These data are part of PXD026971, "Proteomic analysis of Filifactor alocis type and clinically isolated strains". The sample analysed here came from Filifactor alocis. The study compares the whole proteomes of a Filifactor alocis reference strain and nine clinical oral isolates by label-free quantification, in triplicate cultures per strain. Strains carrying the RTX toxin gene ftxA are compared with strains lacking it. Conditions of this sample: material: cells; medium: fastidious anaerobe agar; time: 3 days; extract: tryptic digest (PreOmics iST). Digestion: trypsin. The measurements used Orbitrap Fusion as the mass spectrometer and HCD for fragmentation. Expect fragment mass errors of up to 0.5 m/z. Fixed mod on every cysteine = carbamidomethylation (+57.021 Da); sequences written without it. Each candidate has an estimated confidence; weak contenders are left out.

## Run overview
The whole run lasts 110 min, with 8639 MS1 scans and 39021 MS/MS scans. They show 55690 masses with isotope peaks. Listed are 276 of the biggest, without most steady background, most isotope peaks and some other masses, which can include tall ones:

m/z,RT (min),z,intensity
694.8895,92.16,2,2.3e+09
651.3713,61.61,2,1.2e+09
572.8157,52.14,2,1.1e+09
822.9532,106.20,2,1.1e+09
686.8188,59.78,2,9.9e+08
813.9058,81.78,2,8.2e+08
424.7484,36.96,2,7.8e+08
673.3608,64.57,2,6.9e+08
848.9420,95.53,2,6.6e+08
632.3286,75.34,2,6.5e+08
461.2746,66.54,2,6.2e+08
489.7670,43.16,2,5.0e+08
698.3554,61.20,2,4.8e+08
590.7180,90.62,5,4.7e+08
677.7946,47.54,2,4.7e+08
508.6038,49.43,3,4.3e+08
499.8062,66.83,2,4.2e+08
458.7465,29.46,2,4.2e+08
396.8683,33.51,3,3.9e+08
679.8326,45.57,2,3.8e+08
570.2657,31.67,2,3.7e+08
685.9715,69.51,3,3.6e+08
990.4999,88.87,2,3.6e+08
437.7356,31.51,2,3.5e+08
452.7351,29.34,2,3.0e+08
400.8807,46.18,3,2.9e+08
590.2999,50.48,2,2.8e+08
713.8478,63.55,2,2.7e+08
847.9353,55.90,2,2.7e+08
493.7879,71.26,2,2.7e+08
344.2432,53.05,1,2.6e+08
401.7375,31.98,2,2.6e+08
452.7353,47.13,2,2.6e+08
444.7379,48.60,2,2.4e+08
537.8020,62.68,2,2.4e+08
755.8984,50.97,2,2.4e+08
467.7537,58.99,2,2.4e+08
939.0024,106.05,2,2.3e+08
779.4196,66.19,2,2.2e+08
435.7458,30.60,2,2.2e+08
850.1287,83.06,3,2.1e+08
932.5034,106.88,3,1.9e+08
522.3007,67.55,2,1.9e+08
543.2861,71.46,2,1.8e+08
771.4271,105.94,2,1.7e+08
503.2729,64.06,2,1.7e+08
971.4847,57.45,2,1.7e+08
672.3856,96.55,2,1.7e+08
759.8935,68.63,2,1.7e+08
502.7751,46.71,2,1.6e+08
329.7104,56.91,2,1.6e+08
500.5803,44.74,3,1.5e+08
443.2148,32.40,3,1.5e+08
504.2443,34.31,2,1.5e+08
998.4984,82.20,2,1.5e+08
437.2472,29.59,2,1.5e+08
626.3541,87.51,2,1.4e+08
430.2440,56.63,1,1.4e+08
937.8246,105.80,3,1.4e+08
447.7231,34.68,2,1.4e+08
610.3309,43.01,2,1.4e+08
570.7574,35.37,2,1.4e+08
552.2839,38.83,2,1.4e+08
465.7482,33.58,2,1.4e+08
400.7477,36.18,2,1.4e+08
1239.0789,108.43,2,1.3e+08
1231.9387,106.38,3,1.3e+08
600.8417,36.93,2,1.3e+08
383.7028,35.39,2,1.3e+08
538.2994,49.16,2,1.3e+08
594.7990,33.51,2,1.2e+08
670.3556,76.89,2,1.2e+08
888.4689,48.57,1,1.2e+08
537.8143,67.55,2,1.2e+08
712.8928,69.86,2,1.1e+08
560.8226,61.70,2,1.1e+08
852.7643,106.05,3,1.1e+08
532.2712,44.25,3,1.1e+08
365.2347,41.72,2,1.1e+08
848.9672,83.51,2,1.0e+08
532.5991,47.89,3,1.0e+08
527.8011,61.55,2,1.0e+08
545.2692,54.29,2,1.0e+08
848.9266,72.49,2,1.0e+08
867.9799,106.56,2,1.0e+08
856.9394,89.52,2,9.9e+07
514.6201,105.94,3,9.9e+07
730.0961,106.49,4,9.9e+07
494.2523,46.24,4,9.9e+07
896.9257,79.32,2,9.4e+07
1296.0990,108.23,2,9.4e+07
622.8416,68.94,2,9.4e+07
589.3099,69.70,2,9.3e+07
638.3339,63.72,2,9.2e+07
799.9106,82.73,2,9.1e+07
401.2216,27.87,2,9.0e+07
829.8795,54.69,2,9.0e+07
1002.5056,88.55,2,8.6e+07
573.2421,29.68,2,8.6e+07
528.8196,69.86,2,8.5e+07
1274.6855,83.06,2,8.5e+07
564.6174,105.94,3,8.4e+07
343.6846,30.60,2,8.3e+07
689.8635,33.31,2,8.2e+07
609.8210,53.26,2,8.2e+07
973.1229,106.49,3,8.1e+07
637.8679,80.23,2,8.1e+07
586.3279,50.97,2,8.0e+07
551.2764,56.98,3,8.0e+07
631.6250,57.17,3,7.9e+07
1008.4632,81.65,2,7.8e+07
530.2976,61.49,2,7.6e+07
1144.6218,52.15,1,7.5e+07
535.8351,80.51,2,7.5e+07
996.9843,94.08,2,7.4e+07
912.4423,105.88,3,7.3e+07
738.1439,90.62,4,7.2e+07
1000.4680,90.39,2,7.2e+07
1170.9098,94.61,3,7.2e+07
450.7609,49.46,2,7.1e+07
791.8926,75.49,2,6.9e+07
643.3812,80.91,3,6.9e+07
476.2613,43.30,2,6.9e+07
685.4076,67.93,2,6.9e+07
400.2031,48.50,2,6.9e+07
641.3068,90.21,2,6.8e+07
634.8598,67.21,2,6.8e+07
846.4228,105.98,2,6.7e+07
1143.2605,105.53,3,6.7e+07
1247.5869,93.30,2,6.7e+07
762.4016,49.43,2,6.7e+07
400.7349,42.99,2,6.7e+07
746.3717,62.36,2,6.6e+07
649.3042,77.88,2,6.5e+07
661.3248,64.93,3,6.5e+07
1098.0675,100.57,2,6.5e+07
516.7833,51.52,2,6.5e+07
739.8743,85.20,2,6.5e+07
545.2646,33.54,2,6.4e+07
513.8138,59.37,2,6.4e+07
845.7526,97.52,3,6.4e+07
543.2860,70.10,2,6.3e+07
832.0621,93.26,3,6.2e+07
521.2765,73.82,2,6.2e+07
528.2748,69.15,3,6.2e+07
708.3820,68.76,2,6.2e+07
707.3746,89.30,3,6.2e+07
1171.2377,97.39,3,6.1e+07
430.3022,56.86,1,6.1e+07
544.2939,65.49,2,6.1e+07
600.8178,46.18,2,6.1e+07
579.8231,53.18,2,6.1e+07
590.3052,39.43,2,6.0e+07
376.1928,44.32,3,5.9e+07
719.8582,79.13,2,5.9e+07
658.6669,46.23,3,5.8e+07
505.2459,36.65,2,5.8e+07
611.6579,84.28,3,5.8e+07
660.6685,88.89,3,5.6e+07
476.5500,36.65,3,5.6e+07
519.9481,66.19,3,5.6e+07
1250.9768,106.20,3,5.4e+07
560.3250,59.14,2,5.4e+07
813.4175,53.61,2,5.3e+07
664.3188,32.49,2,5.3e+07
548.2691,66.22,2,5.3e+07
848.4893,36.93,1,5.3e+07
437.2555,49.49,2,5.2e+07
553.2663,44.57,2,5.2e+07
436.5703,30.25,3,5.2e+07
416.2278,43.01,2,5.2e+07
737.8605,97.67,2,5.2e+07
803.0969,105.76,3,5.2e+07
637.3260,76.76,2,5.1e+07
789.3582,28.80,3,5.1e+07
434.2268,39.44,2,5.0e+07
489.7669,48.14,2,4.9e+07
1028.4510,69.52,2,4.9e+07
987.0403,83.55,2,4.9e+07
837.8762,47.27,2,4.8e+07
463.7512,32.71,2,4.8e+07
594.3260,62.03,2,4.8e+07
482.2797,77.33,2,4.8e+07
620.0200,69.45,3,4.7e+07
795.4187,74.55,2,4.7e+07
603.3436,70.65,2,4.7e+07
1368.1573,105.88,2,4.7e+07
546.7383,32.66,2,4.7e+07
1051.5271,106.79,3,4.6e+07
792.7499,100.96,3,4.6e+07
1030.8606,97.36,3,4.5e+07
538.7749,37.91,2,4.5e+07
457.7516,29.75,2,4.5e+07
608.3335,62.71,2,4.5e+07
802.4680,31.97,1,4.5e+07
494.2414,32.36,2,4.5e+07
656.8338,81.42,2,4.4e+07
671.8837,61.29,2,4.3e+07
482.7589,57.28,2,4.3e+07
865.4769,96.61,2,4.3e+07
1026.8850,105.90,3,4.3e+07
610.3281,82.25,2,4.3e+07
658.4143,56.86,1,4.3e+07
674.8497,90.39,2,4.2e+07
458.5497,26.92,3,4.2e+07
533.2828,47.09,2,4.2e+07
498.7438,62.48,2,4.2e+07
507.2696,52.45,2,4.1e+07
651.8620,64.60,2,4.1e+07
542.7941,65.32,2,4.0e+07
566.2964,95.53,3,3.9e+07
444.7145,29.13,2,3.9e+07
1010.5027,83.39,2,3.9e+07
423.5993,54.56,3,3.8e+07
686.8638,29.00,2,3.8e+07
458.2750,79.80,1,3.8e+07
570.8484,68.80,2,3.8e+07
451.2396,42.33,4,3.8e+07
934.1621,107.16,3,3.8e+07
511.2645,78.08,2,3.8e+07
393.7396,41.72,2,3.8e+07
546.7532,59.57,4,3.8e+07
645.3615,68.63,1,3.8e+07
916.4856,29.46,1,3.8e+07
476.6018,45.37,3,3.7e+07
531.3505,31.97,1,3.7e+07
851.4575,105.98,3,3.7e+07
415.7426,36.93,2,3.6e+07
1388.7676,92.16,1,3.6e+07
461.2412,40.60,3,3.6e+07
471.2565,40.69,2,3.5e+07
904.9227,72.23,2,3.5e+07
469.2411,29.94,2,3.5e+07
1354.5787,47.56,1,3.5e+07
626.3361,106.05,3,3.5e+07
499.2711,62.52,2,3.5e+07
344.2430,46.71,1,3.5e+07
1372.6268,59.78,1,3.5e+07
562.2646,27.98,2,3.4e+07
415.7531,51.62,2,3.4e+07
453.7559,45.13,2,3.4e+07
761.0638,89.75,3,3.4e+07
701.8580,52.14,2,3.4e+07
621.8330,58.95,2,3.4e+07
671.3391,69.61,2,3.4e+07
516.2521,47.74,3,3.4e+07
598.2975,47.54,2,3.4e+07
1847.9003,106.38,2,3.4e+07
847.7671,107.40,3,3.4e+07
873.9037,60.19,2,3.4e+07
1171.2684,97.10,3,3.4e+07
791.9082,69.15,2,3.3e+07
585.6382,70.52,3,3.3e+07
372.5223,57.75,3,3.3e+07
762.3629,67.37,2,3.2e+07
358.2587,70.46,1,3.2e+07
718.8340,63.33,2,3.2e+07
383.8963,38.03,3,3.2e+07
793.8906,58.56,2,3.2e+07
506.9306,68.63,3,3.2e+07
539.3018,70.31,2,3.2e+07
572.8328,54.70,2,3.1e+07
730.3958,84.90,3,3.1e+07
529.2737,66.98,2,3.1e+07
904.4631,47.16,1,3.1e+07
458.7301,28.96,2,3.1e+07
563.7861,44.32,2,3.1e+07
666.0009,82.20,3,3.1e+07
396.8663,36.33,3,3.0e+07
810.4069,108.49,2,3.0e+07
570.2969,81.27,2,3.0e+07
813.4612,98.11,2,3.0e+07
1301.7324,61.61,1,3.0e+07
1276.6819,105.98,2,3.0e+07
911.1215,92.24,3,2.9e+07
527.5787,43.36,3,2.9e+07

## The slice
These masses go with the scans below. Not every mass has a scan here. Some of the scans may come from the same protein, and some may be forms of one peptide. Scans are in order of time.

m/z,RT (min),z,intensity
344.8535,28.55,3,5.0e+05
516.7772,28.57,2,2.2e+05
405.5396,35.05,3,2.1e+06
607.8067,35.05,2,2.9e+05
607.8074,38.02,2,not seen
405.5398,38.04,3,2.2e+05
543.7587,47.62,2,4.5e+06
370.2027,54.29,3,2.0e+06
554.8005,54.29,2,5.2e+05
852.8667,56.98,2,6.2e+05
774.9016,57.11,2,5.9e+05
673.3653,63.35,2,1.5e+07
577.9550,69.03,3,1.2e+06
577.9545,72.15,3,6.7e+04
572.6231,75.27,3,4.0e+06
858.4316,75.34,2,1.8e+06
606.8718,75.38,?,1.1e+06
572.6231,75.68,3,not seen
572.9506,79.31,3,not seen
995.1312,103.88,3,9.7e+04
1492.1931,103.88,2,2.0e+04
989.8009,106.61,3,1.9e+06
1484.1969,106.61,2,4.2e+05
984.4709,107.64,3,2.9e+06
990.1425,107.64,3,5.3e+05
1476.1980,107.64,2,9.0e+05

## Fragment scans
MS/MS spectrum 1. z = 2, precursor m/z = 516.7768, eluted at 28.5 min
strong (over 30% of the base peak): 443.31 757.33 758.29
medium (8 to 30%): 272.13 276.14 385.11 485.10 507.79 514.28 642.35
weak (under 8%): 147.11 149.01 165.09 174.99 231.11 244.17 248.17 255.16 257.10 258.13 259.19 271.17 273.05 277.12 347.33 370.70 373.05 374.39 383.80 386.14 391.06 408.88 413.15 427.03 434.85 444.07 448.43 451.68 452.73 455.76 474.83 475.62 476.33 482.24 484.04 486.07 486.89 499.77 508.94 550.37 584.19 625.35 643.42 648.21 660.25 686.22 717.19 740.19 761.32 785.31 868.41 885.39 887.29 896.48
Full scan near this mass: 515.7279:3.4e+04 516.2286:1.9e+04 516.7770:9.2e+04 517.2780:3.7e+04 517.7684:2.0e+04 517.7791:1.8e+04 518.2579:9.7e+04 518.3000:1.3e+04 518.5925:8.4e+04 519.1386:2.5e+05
Possible identities:
- FKDQEIPR (99%)
From: Arginine deiminase (arcA, D6GTZ4)
Peak annotations:
ion	m/z
y1	174.99
a2	248.17
b2-H2O	258.13
b2-NH3	259.19
y2	272.13
b2	276.14
b3-H2O	373.05
y3	385.11
y3 iso1	386.14
b3	391.06
y7²⁺	443.31
parent-H2O²⁺	507.79
y4	514.28
y5	642.35
y5 iso1	643.42
b5	648.21
y6	757.33
y6 iso1	758.29
b6	761.32
y7-NH3	868.41
y7	885.39

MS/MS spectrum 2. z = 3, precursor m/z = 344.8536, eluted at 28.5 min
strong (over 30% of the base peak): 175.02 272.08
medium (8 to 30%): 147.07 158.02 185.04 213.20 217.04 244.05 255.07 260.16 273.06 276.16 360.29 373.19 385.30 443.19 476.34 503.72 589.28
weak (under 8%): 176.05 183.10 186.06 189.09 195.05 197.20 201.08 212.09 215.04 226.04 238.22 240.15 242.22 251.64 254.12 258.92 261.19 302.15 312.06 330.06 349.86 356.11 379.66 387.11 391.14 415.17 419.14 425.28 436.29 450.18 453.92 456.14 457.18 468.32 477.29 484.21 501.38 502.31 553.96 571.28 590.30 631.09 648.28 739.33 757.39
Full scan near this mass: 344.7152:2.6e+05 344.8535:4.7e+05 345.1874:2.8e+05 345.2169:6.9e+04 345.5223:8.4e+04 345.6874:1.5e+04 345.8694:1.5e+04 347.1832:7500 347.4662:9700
The same neutral mass as scan 1, in a different charge state and at about the same time. Shared peaks include that scan's b2, b3, b5, y1, y2, y3, y6 and y7²⁺.
Possible identities:
- FKDQEIPR (99%)
From: Arginine deiminase (arcA, D6GTZ4)
Peak annotations:
ion	m/z
y1-NH3	158.02
y1	175.02
y2-NH3	255.07
b4²⁺	260.16
y2	272.08
b2	276.16
b3-H2O	373.19
y3	385.30
b3	391.14
y7²⁺	443.19
b5	648.28
y6	757.39

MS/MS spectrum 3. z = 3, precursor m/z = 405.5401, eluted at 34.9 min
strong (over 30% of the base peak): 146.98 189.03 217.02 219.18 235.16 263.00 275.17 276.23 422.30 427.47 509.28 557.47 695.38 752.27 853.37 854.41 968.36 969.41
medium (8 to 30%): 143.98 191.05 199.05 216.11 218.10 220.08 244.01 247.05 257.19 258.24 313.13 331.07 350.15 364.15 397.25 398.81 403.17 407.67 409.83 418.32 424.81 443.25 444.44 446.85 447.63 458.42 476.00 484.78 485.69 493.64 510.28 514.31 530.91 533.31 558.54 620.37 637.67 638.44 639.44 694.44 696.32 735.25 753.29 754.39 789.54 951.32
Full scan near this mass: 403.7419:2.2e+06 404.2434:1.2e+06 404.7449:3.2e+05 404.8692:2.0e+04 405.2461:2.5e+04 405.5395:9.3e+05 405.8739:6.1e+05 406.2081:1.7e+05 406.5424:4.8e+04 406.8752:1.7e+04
Possible identities:
- VFDTNESFKK (99%)
From: Arginine deiminase (arcA, D6GTZ4)
Peak annotations:
ion	m/z
y1	146.98
a2	219.18
b2	247.05
y2	275.17
b7²⁺	397.25
y3	422.30
y7²⁺	427.47
y8²⁺	484.78
y4	509.28
y4 iso1	510.28
y6-NH3	735.25
y6	752.27
y6 iso1	753.29
y7	853.37
y7 iso1	854.41
y8-NH3	951.32
y8	968.36
y8 iso1	969.41

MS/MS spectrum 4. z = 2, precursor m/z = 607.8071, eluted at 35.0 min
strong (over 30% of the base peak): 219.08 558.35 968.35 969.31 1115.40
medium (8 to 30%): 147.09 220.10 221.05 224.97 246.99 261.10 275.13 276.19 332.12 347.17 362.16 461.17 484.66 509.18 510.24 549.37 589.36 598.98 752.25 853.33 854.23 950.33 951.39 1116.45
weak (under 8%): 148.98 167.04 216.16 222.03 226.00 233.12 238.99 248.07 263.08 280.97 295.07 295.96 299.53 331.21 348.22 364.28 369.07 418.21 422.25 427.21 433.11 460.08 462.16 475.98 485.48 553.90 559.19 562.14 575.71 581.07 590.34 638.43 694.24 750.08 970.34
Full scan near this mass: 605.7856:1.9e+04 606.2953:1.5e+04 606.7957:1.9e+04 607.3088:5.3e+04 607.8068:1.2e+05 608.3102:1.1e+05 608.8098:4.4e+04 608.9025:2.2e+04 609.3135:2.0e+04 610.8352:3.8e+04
The same neutral mass as scan 3, at another charge and at about the same time. Shared peaks include that scan's y2, y3, y4, y6, y7, y7²⁺, y8 and y8²⁺.
Possible identities:
- VFDTNESFKK (99%)
From: Arginine deiminase (arcA, D6GTZ4)
Peak annotations:
ion	m/z
y1	147.09
a2	219.08
b2	246.99
y2	275.13
b3	362.16
y3	422.25
y7²⁺	427.21
y8²⁺	484.66
y4	509.18
y9-H2O²⁺	549.37
y9²⁺	558.35
parent-H2O²⁺	598.98
y6	752.25
y7	853.33
y7 iso1	854.23
y8-H2O	950.33
y8-NH3	951.39
y8	968.35
y8 iso1	969.31
y9	1115.40
y9 iso1	1116.45

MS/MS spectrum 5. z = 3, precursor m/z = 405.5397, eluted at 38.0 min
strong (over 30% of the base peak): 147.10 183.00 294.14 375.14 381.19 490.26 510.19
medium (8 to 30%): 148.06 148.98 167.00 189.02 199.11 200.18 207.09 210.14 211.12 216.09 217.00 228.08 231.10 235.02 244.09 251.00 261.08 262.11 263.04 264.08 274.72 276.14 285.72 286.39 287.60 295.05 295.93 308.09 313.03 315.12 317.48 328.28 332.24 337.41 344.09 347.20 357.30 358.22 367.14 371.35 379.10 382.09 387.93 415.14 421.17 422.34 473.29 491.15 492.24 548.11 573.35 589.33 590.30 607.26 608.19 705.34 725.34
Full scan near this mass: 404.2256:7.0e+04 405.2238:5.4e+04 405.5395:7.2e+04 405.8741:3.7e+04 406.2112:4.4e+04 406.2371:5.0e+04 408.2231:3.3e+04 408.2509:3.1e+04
Possible identities:
- KVFDTNESFK (99%)
From: Arginine deiminase (arcA, D6GTZ4)
Peak annotations:
ion	m/z
y1	147.10
b2-H2O	210.14
b2	228.08
y2-H2O	276.14
y2	294.14
a3	347.20
b3-NH3	358.22
b3	375.14
y3	381.19
y3 iso1	382.09
b4	490.26
b4 iso1	491.15
y4-H2O	492.24
y4	510.19
b6	705.34
y6	725.34

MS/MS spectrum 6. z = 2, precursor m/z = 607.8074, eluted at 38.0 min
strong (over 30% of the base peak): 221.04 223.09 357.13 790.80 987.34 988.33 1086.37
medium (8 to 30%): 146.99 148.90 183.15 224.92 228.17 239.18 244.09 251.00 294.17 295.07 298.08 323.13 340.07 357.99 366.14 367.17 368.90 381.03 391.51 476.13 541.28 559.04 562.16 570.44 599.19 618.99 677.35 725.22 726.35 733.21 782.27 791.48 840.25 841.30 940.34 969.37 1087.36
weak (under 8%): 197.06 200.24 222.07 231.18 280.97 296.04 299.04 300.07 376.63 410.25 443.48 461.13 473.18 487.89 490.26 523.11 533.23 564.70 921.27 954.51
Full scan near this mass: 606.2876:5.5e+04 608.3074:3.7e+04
Same neutral mass as scan 5, at another charge and at about the same time. Recurring here: that scan's b2, b4, y1, y2, y3 and y6.
Possible identities:
- KVFDTNESFK (99%)
From: Arginine deiminase (arcA, D6GTZ4)
Peak annotations:
ion	m/z
y1	146.99
b2	228.17
y2	294.17
b3-H2O	357.13
b3-H2O iso1	357.99
y3	381.03
b8²⁺	461.13
b4-NH3	473.18
b4	490.26
y6	725.22
y6 iso1	726.35
y7	840.25
b8	921.27
y8-H2O	969.37
y8	987.34
y8 iso1	988.33
y9	1086.37
y9 iso1	1087.36

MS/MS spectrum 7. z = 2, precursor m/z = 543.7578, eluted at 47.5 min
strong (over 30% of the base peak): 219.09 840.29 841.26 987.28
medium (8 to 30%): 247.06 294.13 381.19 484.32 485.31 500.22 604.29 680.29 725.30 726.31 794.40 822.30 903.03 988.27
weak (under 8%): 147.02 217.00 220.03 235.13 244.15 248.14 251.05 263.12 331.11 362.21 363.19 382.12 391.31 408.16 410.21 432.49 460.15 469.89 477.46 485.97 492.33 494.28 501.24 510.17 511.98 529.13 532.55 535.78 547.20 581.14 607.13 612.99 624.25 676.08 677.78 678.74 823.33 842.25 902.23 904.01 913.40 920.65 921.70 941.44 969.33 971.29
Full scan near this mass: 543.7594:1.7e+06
Compared with scan 5, the neutral mass is about 128.10 Da lighter. Shared peaks include scan 5's y1, y2, y3, y4 and y6. Moved by the same mass: that scan's b3 to 247.06 (b2 here), b4 to 362.21 (b3 here).
Possible identities:
- VFDTNESFK (99%)
From: Arginine deiminase (arcA, D6GTZ4)
Peak annotations:
ion	m/z
y1	147.02
a2	219.09
b2	247.06
y2	294.13
b3	362.21
y3	381.19
y3 iso1	382.12
y4	510.17
y5	624.25
y6	725.30
y6 iso1	726.31
y7-H2O	822.30
y7	840.29
y7 iso1	841.26
y8-H2O	969.33
y8	987.28
y8 iso1	988.27

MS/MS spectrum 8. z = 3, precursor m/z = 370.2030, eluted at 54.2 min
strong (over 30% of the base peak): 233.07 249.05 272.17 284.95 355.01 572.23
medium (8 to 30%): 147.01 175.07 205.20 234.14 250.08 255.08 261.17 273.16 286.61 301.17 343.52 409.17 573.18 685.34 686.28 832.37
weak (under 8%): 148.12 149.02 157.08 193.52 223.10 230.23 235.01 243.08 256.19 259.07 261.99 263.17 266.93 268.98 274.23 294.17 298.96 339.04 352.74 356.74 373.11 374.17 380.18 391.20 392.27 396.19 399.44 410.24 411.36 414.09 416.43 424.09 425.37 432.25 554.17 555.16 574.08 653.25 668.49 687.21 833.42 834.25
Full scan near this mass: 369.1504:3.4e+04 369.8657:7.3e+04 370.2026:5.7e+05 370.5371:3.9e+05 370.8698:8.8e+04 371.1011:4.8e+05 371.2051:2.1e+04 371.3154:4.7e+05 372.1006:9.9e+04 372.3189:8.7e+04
Possible identities:
- YIFLYHPR (99%)
From: Arginine deiminase (arcA, D6GTZ4)
Peak annotations:
ion	m/z
y1	175.07
y3²⁺	205.20
a2	249.05
y2-NH3	255.08
b2-H2O	259.07
y2	272.17
y4²⁺	286.61
y5²⁺	343.52
y3-H2O	391.20
a3	396.19
y3	409.17
b3	424.09
y4	572.23
y5	685.34
y6	832.37
y6 iso1	833.42

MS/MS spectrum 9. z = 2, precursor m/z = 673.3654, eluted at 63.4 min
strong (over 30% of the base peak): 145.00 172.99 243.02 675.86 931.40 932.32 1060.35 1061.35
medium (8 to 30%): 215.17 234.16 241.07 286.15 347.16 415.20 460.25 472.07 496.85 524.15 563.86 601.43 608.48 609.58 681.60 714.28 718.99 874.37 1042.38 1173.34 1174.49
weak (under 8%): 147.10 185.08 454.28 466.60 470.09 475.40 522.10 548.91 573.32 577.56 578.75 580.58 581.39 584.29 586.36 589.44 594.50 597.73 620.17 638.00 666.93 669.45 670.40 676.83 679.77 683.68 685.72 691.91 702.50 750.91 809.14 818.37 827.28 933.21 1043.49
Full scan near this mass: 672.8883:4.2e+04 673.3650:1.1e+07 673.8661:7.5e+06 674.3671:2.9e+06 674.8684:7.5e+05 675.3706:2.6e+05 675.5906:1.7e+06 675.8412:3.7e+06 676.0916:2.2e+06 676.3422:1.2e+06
Possible identities:
- TAIEGGDELILSK (99%)
From: Arginine deiminase (arcA, D6GTZ4)
Peak annotations:
ion	m/z
a2	145.00
y1	147.10
b2	172.99
y2	234.16
b3	286.15
y3	347.16
b4	415.20
b5-H2O	454.28
y4	460.25
b5	472.07
y5	573.32
y6	702.50
y8	874.37
y9	931.40
y9 iso1	932.32
y10-H2O	1042.38
y10	1060.35
y10 iso1	1061.35
y11	1173.34
y11 iso1	1174.49

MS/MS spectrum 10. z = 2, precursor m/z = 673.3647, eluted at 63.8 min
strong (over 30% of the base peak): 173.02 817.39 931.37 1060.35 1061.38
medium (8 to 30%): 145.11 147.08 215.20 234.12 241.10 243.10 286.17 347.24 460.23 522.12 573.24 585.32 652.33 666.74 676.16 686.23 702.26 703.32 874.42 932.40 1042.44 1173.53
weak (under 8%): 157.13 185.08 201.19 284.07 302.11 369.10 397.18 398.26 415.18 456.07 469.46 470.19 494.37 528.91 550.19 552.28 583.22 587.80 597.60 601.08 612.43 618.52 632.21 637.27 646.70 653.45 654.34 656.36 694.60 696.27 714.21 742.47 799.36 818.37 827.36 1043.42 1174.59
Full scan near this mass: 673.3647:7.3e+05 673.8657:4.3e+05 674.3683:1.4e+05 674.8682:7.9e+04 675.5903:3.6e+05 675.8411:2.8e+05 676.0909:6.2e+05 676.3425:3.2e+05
The same precursor as scan 9 and at about the same time. Recurring here: that scan's y3, y4, y5, y6, y8, y9, y10 and y11.
Possible identities:
- TAIEGGDELILSK (99%)
From: Arginine deiminase (arcA, D6GTZ4)
Peak annotations:
ion	m/z
a2	145.11
y1	147.08
b2	173.02
y2	234.12
b3	286.17
y3	347.24
b4-H2O	397.18
b4	415.18
y4	460.23
y5	573.24
y6	702.26
y7-H2O	799.36
y7	817.39
y7 iso1	818.37
y8	874.42
y9	931.37
y9 iso1	932.40
y10-H2O	1042.44
y10	1060.35
y10 iso1	1061.38
y11	1173.53
y11 iso1	1174.59

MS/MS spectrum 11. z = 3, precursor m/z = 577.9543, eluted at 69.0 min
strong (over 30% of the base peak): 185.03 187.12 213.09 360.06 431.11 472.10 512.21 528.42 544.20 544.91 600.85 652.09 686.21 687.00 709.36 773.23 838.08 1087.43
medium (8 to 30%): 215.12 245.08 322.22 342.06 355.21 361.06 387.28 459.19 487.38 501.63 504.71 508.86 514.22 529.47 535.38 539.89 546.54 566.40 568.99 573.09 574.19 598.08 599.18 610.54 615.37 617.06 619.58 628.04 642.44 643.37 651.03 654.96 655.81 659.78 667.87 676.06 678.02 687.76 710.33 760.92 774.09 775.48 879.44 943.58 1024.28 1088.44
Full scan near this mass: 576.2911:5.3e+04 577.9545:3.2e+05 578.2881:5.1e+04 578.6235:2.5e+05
Possible identities:
- DPFATIGSGISLNHM(ox)R (99%)
From: Arginine deiminase (arcA, D6GTZ4)
Peak annotations:
ion	m/z
a2	185.03
b2	213.09
b3-H2O	342.06
b3	360.06
b3 iso1	361.06
y6²⁺	387.28
b4	431.11
y3	459.19
y8²⁺	472.10
y10²⁺	544.20
y4	573.09
y4 iso1	574.19
y11²⁺	600.85
y5	686.21
y13²⁺	687.00
y6	773.23
y6 iso1	774.09
y10	1087.43
y10 iso1	1088.44

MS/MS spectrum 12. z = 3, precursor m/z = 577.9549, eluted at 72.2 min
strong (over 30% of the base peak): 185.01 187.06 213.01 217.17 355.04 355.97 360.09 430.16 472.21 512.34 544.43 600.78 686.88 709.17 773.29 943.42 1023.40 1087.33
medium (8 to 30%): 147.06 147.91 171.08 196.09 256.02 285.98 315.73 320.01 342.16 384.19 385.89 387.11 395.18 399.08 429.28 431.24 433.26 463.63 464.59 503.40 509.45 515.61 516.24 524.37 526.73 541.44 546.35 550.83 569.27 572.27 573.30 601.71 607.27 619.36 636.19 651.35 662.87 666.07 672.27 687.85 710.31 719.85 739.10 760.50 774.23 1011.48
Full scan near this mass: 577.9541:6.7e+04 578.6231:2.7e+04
Same precursor as scan 11, but 3 min later. Recurring here: that scan's b3, y4, y6, y8²⁺, y10, y10²⁺, y11²⁺ and y13²⁺.
Possible identities:
- DPFATIGSGISLNHM(ox)R (99%)
From: Arginine deiminase (arcA, D6GTZ4)
Peak annotations:
ion	m/z
a2	185.01
b2	213.01
b3-H2O	342.16
b3	360.09
b8²⁺	395.18
y8²⁺	472.21
y9²⁺	515.61
y10²⁺	544.43
y4	573.30
y11²⁺	600.78
y12²⁺	651.35
y13²⁺	686.88
y14²⁺	760.50
y6	773.29
y6 iso1	774.23
y8	943.42
y10	1087.33

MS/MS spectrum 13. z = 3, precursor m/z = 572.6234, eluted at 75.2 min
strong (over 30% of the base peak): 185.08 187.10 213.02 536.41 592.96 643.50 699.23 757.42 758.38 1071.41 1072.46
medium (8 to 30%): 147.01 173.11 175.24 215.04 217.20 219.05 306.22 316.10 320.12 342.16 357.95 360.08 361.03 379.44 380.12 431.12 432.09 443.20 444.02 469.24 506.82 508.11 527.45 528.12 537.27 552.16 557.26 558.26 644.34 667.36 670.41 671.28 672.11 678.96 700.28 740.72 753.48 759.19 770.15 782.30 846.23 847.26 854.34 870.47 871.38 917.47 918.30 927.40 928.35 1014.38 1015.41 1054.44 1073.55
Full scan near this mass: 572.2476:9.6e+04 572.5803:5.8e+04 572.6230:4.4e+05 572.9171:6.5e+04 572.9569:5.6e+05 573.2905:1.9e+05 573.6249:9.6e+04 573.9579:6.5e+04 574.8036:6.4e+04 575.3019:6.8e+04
Against scan 11, the neutral mass is about 15.99 Da lighter. The peaks in common include scan 11's b2, b3 and b4. Shifted by that mass: scan 11's y3 to 443.20, y4 to 557.26, y5 to 670.41, y6 to 757.42, y10 to 1071.41.
Possible identities:
- DPFATIGSGISLNHMR (99%)
From: Arginine deiminase (arcA, D6GTZ4)
Peak annotations:
ion	m/z
y1	175.24
a2	185.08
b2	213.02
y2	306.22
b3-H2O	342.16
y10³⁺	357.95
b3	360.08
b4	431.12
y3	443.20
y9²⁺	508.11
y10²⁺	536.41
y4	557.26
y11²⁺	592.96
y12²⁺	643.50
y5	670.41
y13²⁺	678.96
y6	757.42
y6 iso1	758.38
b9	846.23
y7	870.47
y8	927.40
y8 iso1	928.35
y9	1014.38
y9 iso1	1015.41
y10	1071.41
y10 iso1	1072.46

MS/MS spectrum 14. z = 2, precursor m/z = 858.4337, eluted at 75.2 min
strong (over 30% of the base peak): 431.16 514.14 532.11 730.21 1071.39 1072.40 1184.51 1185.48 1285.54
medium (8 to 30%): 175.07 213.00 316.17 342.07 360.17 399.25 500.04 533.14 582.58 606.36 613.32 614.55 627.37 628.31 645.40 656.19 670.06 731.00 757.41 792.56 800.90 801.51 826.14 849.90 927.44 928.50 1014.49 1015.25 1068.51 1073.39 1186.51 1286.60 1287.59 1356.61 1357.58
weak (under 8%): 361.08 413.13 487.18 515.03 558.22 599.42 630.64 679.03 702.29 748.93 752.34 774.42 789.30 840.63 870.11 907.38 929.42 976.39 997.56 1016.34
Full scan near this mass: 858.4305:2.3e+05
Same neutral mass as scan 13, in a different charge state and at about the same time. Recurring here: that scan's b3, b4, y1, y6, y8, y9, y10 and y13²⁺.
Possible identities:
- DPFATIGSGISLNHMR (99%)
From: Arginine deiminase (arcA, D6GTZ4)
Peak annotations:
ion	m/z
y1	175.07
b2	213.00
b3-H2O	342.07
b3	360.17
b3 iso1	361.08
b4-H2O	413.13
b4	431.16
b5-H2O	514.14
b5-H2O iso1	515.03
b5	532.11
b5 iso1	533.14
b6-H2O	627.37
b6	645.40
y13²⁺	679.03
b7	702.29
y14²⁺	752.34
y6	757.41
b8	789.30
y15²⁺	800.90
y8	927.44
y8 iso1	928.50
y9-NH3	997.56
y9	1014.49
y10	1071.39
y10 iso1	1072.40
y11	1184.51
y11 iso1	1185.48
y12	1285.54
y12 iso1	1286.60
y13	1356.61

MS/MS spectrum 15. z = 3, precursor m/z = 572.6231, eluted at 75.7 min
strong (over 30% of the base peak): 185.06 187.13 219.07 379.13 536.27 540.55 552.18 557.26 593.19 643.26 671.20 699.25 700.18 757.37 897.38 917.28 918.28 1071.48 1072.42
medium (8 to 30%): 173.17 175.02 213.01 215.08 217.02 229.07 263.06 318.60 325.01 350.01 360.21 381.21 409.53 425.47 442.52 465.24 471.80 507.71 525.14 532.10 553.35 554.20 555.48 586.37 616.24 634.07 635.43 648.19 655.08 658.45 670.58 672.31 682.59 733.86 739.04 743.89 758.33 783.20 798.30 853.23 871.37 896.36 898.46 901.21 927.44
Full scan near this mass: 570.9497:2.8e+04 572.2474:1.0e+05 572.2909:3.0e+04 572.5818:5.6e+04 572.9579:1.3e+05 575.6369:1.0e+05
The same precursor as scan 13 and at about the same time. The peaks in common include that scan's y4, y6, y8, y9²⁺, y10, y10²⁺, y11²⁺ and y12²⁺.
Possible identities:
- DPFATIGSGISLNHMR (99%)
From: Arginine deiminase (arcA, D6GTZ4)
Peak annotations:
ion	m/z
y1	175.02
a2	185.06
b2	213.01
b3	360.21
y6²⁺	379.13
y9²⁺	507.71
b5	532.10
y10²⁺	536.27
y4	557.26
y11²⁺	593.19
y12²⁺	643.26
y6	757.37
y6 iso1	758.33
y8	927.44
y10	1071.48
y10 iso1	1072.42

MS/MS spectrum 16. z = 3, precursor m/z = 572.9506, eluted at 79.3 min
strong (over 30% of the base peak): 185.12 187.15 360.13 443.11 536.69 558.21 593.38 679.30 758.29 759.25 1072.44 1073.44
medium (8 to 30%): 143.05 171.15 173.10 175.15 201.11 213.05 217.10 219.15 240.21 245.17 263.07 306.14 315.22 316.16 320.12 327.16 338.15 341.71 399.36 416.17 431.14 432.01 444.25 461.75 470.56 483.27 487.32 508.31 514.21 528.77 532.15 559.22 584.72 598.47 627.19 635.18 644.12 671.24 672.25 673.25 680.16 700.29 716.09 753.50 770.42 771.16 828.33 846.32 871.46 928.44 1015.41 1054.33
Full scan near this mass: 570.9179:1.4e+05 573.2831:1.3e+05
Against scan 14, the neutral mass is about 0.98 Da heavier. Shared peaks include scan 14's b2, b3, b4, b5, y1 and y13²⁺.
Possible identities:
- DPFATIGSGISLN(deam)HMR (95%)
From: Arginine deiminase (arcA, D6GTZ4)
Peak annotations:
ion	m/z
y1	175.15
a2	185.12
b2	213.05
y2	306.14
b3	360.13
b4	431.14
y3	443.11
y3 iso1	444.25
y9²⁺	508.31
b5-H2O	514.21
b5	532.15
y10²⁺	536.69
y4	558.21
y4 iso1	559.22
y11²⁺	593.38
y12²⁺	644.12
y5	671.24
y13²⁺	679.30
y6	758.29
y6 iso1	759.25
b9-H2O	828.33
b9	846.32
y7	871.46
y8	928.44
y9	1015.41
y10	1072.44
y10 iso1	1073.44

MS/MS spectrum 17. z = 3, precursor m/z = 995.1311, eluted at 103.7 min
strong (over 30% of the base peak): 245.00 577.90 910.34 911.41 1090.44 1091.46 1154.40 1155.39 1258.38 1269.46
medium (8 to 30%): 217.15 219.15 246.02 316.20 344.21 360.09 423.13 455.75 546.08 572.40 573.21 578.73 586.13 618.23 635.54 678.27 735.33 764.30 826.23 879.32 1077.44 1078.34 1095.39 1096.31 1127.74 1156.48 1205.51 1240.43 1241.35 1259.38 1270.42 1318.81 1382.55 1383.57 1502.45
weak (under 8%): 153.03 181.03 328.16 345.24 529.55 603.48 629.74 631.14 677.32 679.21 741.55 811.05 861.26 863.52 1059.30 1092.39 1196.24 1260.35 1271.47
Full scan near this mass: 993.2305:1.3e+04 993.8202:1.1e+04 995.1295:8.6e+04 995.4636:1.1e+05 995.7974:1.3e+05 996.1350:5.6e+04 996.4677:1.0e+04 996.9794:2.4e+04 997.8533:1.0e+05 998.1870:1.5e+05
Possible identities:
- TTLSDM(ox)VDSEYPFVIDPM(ox)PNLYFTR (99%)
From: Arginine deiminase (arcA, D6GTZ4)
Peak annotations:
ion	m/z
b3	316.20
y3	423.13
y7²⁺	455.75
y9²⁺	577.90
y4	586.13
b11²⁺	629.74
b12²⁺	678.27
y12²⁺	741.55
b7	764.30
b8-H2O	861.26
y14²⁺	863.52
b8	879.32
y7	910.34
y7 iso1	911.41
b10	1095.39
b10 iso1	1096.31
y9	1154.40
y9 iso1	1155.39
b11-H2O	1240.43
b11-H2O iso1	1241.35
b11	1258.38
b11 iso1	1259.38
y10	1269.46
y10 iso1	1270.42
y11	1382.55
y11 iso1	1383.57
b13	1502.45

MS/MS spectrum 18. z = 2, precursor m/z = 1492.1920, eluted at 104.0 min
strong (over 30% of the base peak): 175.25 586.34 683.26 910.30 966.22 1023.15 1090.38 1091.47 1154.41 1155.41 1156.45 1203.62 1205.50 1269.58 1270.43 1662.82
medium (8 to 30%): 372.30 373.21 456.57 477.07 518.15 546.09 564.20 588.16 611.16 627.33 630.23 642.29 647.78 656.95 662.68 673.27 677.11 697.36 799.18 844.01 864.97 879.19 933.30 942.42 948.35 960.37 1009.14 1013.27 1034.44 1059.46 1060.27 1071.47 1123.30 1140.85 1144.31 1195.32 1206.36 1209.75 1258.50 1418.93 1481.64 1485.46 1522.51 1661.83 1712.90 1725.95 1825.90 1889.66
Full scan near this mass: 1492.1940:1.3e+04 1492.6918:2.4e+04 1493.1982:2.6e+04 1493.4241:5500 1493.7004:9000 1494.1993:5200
Same neutral mass as scan 17, in a different charge state and at about the same time. The peaks in common include scan 17's b8, b11, y4, y7, y9 and y10.
Possible identities:
- TTLSDM(ox)VDSEYPFVIDPM(ox)PNLYFTR (90%)
From: Arginine deiminase (arcA, D6GTZ4)
Peak annotations:
ion	m/z
y1	175.25
b5	518.15
y4	586.34
b8	879.19
y7	910.30
b9-H2O	948.35
b9	966.22
y9	1154.41
y9 iso1	1155.41
b11	1258.50
y10	1269.58
y10 iso1	1270.43
y12	1481.64
y14	1725.95

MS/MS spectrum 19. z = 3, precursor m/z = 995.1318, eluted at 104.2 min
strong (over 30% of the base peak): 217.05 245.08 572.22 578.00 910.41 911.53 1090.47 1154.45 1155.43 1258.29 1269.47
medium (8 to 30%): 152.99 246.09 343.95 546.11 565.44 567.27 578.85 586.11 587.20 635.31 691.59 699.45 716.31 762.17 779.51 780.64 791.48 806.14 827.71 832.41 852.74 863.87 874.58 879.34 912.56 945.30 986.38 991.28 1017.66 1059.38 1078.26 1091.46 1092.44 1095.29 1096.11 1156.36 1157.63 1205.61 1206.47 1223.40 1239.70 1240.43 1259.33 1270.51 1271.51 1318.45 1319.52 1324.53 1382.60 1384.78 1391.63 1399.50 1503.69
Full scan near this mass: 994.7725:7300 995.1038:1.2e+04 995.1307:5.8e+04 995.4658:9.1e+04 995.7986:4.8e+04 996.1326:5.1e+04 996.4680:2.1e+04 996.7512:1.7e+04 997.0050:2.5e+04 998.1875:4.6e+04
The same precursor as scan 17. The peaks in common include scan 17's b11, y4, y7, y9, y9²⁺, y10, y11 and y14²⁺.
Possible identities:
- TTLSDM(ox)VDSEYPFVIDPM(ox)PNLYFTR (90%)
From: Arginine deiminase (arcA, D6GTZ4)
Peak annotations:
ion	m/z
y9²⁺	578.00
y4	586.11
y10²⁺	635.31
y14²⁺	863.87
b8	879.34
y7	910.41
y7 iso1	911.53
y15²⁺	945.30
b10	1095.29
b10 iso1	1096.11
y9	1154.45
y9 iso1	1155.43
b11-H2O	1240.43
b11	1258.29
b11 iso1	1259.33
y10	1269.47
y10 iso1	1270.51
y11	1382.60
y23²⁺	1391.63

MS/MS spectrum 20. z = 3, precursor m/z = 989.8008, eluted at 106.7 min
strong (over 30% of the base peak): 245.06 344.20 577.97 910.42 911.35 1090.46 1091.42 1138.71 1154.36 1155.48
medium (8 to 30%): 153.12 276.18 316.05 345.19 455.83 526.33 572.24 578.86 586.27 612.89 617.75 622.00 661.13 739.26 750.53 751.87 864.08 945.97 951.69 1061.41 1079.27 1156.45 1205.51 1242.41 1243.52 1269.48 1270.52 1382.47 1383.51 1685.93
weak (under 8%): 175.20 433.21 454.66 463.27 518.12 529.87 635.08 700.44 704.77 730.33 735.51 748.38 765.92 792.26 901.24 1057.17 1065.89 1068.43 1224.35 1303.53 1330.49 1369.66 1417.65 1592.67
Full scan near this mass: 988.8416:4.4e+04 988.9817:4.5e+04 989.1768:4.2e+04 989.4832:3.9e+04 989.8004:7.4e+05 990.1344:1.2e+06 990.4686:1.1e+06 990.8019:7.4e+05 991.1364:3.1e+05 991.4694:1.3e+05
Against scan 18, this peptide measures about 15.99 Da lighter. Recurring here: scan 18's b5, y4, y7, y9 and y10. Moved by the same mass: that scan's b11 to 1242.41.
Possible identities:
- TTLSDMVDSEYPFVIDPM(ox)PNLYFTR (99%)
From: Arginine deiminase (arcA, D6GTZ4)
Peak annotations:
ion	m/z
y2	276.18
b3	316.05
y7²⁺	455.83
b5	518.12
y9²⁺	577.97
y4	586.27
b11²⁺	622.00
y10²⁺	635.08
b12-H2O²⁺	661.13
b7-H2O	730.33
b7	748.38
y7	910.42
y7 iso1	911.35
y8	1057.17
b10-H2O	1061.41
b10	1079.27
y9	1154.36
y9 iso1	1155.48
b11-H2O	1224.35
b11	1242.41
b11 iso1	1243.52
y10	1269.48
y10 iso1	1270.52
y11	1382.47
y23²⁺	1383.51

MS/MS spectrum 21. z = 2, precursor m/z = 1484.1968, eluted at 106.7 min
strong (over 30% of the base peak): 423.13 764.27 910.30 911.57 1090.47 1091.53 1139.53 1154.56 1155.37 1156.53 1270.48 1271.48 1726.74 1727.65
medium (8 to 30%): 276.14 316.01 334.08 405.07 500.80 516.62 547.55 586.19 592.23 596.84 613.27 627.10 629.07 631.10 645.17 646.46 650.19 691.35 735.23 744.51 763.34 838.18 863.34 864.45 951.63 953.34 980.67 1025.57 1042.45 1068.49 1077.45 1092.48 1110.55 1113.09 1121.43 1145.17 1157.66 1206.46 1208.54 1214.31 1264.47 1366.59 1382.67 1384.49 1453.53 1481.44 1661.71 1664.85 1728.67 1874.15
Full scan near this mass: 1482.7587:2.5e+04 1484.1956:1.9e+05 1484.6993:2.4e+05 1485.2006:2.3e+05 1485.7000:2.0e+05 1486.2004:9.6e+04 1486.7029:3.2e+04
Same neutral mass as scan 20, at another charge and at about the same time. Shared peaks include that scan's b3, y2, y4, y7, y9 and y11.
Possible identities:
- TTLSDMVDSEYPFVIDPM(ox)PNLYFTR (90%)
From: Arginine deiminase (arcA, D6GTZ4)
Peak annotations:
ion	m/z
y2	276.14
b3	316.01
y3	423.13
y4	586.19
b6-H2O	631.10
b8	863.34
y7	910.30
y18²⁺	1110.55
y9	1154.56
y11	1382.67
y12	1481.44

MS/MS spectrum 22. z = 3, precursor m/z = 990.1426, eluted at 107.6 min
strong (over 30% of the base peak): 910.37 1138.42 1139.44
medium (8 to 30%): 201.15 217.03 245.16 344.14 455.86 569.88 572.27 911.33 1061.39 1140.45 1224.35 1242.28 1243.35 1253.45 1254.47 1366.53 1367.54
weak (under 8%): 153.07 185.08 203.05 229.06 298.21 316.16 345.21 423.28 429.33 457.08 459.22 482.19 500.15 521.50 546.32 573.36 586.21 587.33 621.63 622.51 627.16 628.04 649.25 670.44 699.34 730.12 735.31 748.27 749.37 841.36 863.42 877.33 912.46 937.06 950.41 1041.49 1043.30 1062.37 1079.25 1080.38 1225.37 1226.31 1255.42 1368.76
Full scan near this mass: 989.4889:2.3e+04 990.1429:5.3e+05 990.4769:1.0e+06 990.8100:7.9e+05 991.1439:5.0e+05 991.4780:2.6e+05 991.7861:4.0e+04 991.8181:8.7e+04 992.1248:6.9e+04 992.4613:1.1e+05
Possible identities:
- TTLSDMVDSEYP(ox)FVIDPMPNLYFTR selected as M+1 (90%)
From: Arginine deiminase (arcA, D6GTZ4)
Peak annotations:
ion	m/z
b2	203.05
b3	316.16
y7²⁺	455.86
b5-H2O	500.15
y9²⁺	569.88
y4	586.21
y10²⁺	627.16
b6	649.25
y5	699.34
b7-H2O	730.12
b7	748.27
b7 iso1	749.37
y7	910.37
y7 iso1	911.33
b9	950.41
y8	1041.49
b10-H2O	1061.39
b10-H2O iso1	1062.37
b10	1079.25
b10 iso1	1080.38
y9	1138.42
y9 iso1	1139.44
b11-H2O	1224.35
b11	1242.28
b11 iso1	1243.35
y10	1253.45
y10 iso1	1254.47
y11	1366.53
y11 iso1	1367.54

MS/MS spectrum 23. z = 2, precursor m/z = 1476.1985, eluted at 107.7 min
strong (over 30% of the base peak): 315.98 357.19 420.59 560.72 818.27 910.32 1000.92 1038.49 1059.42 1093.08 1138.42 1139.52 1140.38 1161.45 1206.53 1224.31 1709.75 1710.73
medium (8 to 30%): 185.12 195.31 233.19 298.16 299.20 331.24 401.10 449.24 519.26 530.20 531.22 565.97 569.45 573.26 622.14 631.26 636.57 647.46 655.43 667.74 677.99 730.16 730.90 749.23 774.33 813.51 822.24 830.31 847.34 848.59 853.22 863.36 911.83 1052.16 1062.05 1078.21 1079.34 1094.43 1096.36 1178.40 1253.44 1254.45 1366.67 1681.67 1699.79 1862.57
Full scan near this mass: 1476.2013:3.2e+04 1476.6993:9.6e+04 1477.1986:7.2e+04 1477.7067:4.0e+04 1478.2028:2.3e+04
Relative to scan 21, the neutral mass is about 16.00 Da lighter. Shared peaks include scan 21's b3, b8 and y7. Shifted by that mass: scan 21's y9 to 1138.42, y11 to 1366.67.
Possible identities:
- TTLSDMVDSEYPFVIDPMPNLYFTR (90%)
From: Arginine deiminase (arcA, D6GTZ4)
Peak annotations:
ion	m/z
b3-H2O	298.16
b3	315.98
b6-H2O	631.26
b7-H2O	730.16
b8	863.36
y7	910.32
b10	1079.34
y9	1138.42
y9 iso1	1139.52
b11-H2O	1224.31
y10	1253.44
y10 iso1	1254.45
y11	1366.67
y14	1709.75
y14 iso1	1710.73

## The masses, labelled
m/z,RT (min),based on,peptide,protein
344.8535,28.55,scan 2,FKDQEIPR,arcA
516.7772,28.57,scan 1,FKDQEIPR,arcA
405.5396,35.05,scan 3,VFDTNESFKK,arcA
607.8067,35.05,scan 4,VFDTNESFKK,arcA
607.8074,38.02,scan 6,KVFDTNESFK,arcA
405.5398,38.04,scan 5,KVFDTNESFK,arcA
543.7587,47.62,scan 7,VFDTNESFK,arcA
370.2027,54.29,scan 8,YIFLYHPR,arcA
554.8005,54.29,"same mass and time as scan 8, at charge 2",YIFLYHPR,arcA
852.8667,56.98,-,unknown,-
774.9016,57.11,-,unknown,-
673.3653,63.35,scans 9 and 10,TAIEGGDELILSK,arcA
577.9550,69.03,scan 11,DPFATIGSGISLNHM(ox)R,arcA
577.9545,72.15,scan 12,DPFATIGSGISLNHM(ox)R,arcA
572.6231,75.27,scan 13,DPFATIGSGISLNHMR,arcA
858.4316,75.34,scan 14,DPFATIGSGISLNHMR,arcA
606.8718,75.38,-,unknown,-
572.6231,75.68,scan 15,DPFATIGSGISLNHMR,arcA
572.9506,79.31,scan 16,DPFATIGSGISLN(deam)HMR,arcA
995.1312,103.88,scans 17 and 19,TTLSDM(ox)VDSEYPFVIDPM(ox)PNLYFTR,arcA
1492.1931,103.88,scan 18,TTLSDM(ox)VDSEYPFVIDPM(ox)PNLYFTR,arcA
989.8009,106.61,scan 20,TTLSDMVDSEYPFVIDPM(ox)PNLYFTR,arcA
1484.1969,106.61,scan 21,TTLSDMVDSEYPFVIDPM(ox)PNLYFTR,arcA
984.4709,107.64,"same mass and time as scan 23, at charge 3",TTLSDMVDSEYPFVIDPMPNLYFTR,arcA
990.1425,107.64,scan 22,TTLSDMVDSEYP(ox)FVIDPMPNLYFTR selected as M+1,arcA
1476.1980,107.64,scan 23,TTLSDMVDSEYPFVIDPMPNLYFTR,arcA

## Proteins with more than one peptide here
- Scans 1, 2, 3, 4, 5, 6, 7, 8, 9, 10, 11, 12, 13, 14, 15, 16, 17, 18, 19, 20, 21, 22 and 23: 8 peptides of Arginine deiminase (arcA, D6GTZ4). These scans cover residues 139-179, 192-207, 215-227 and 249-259 of its 410 residues.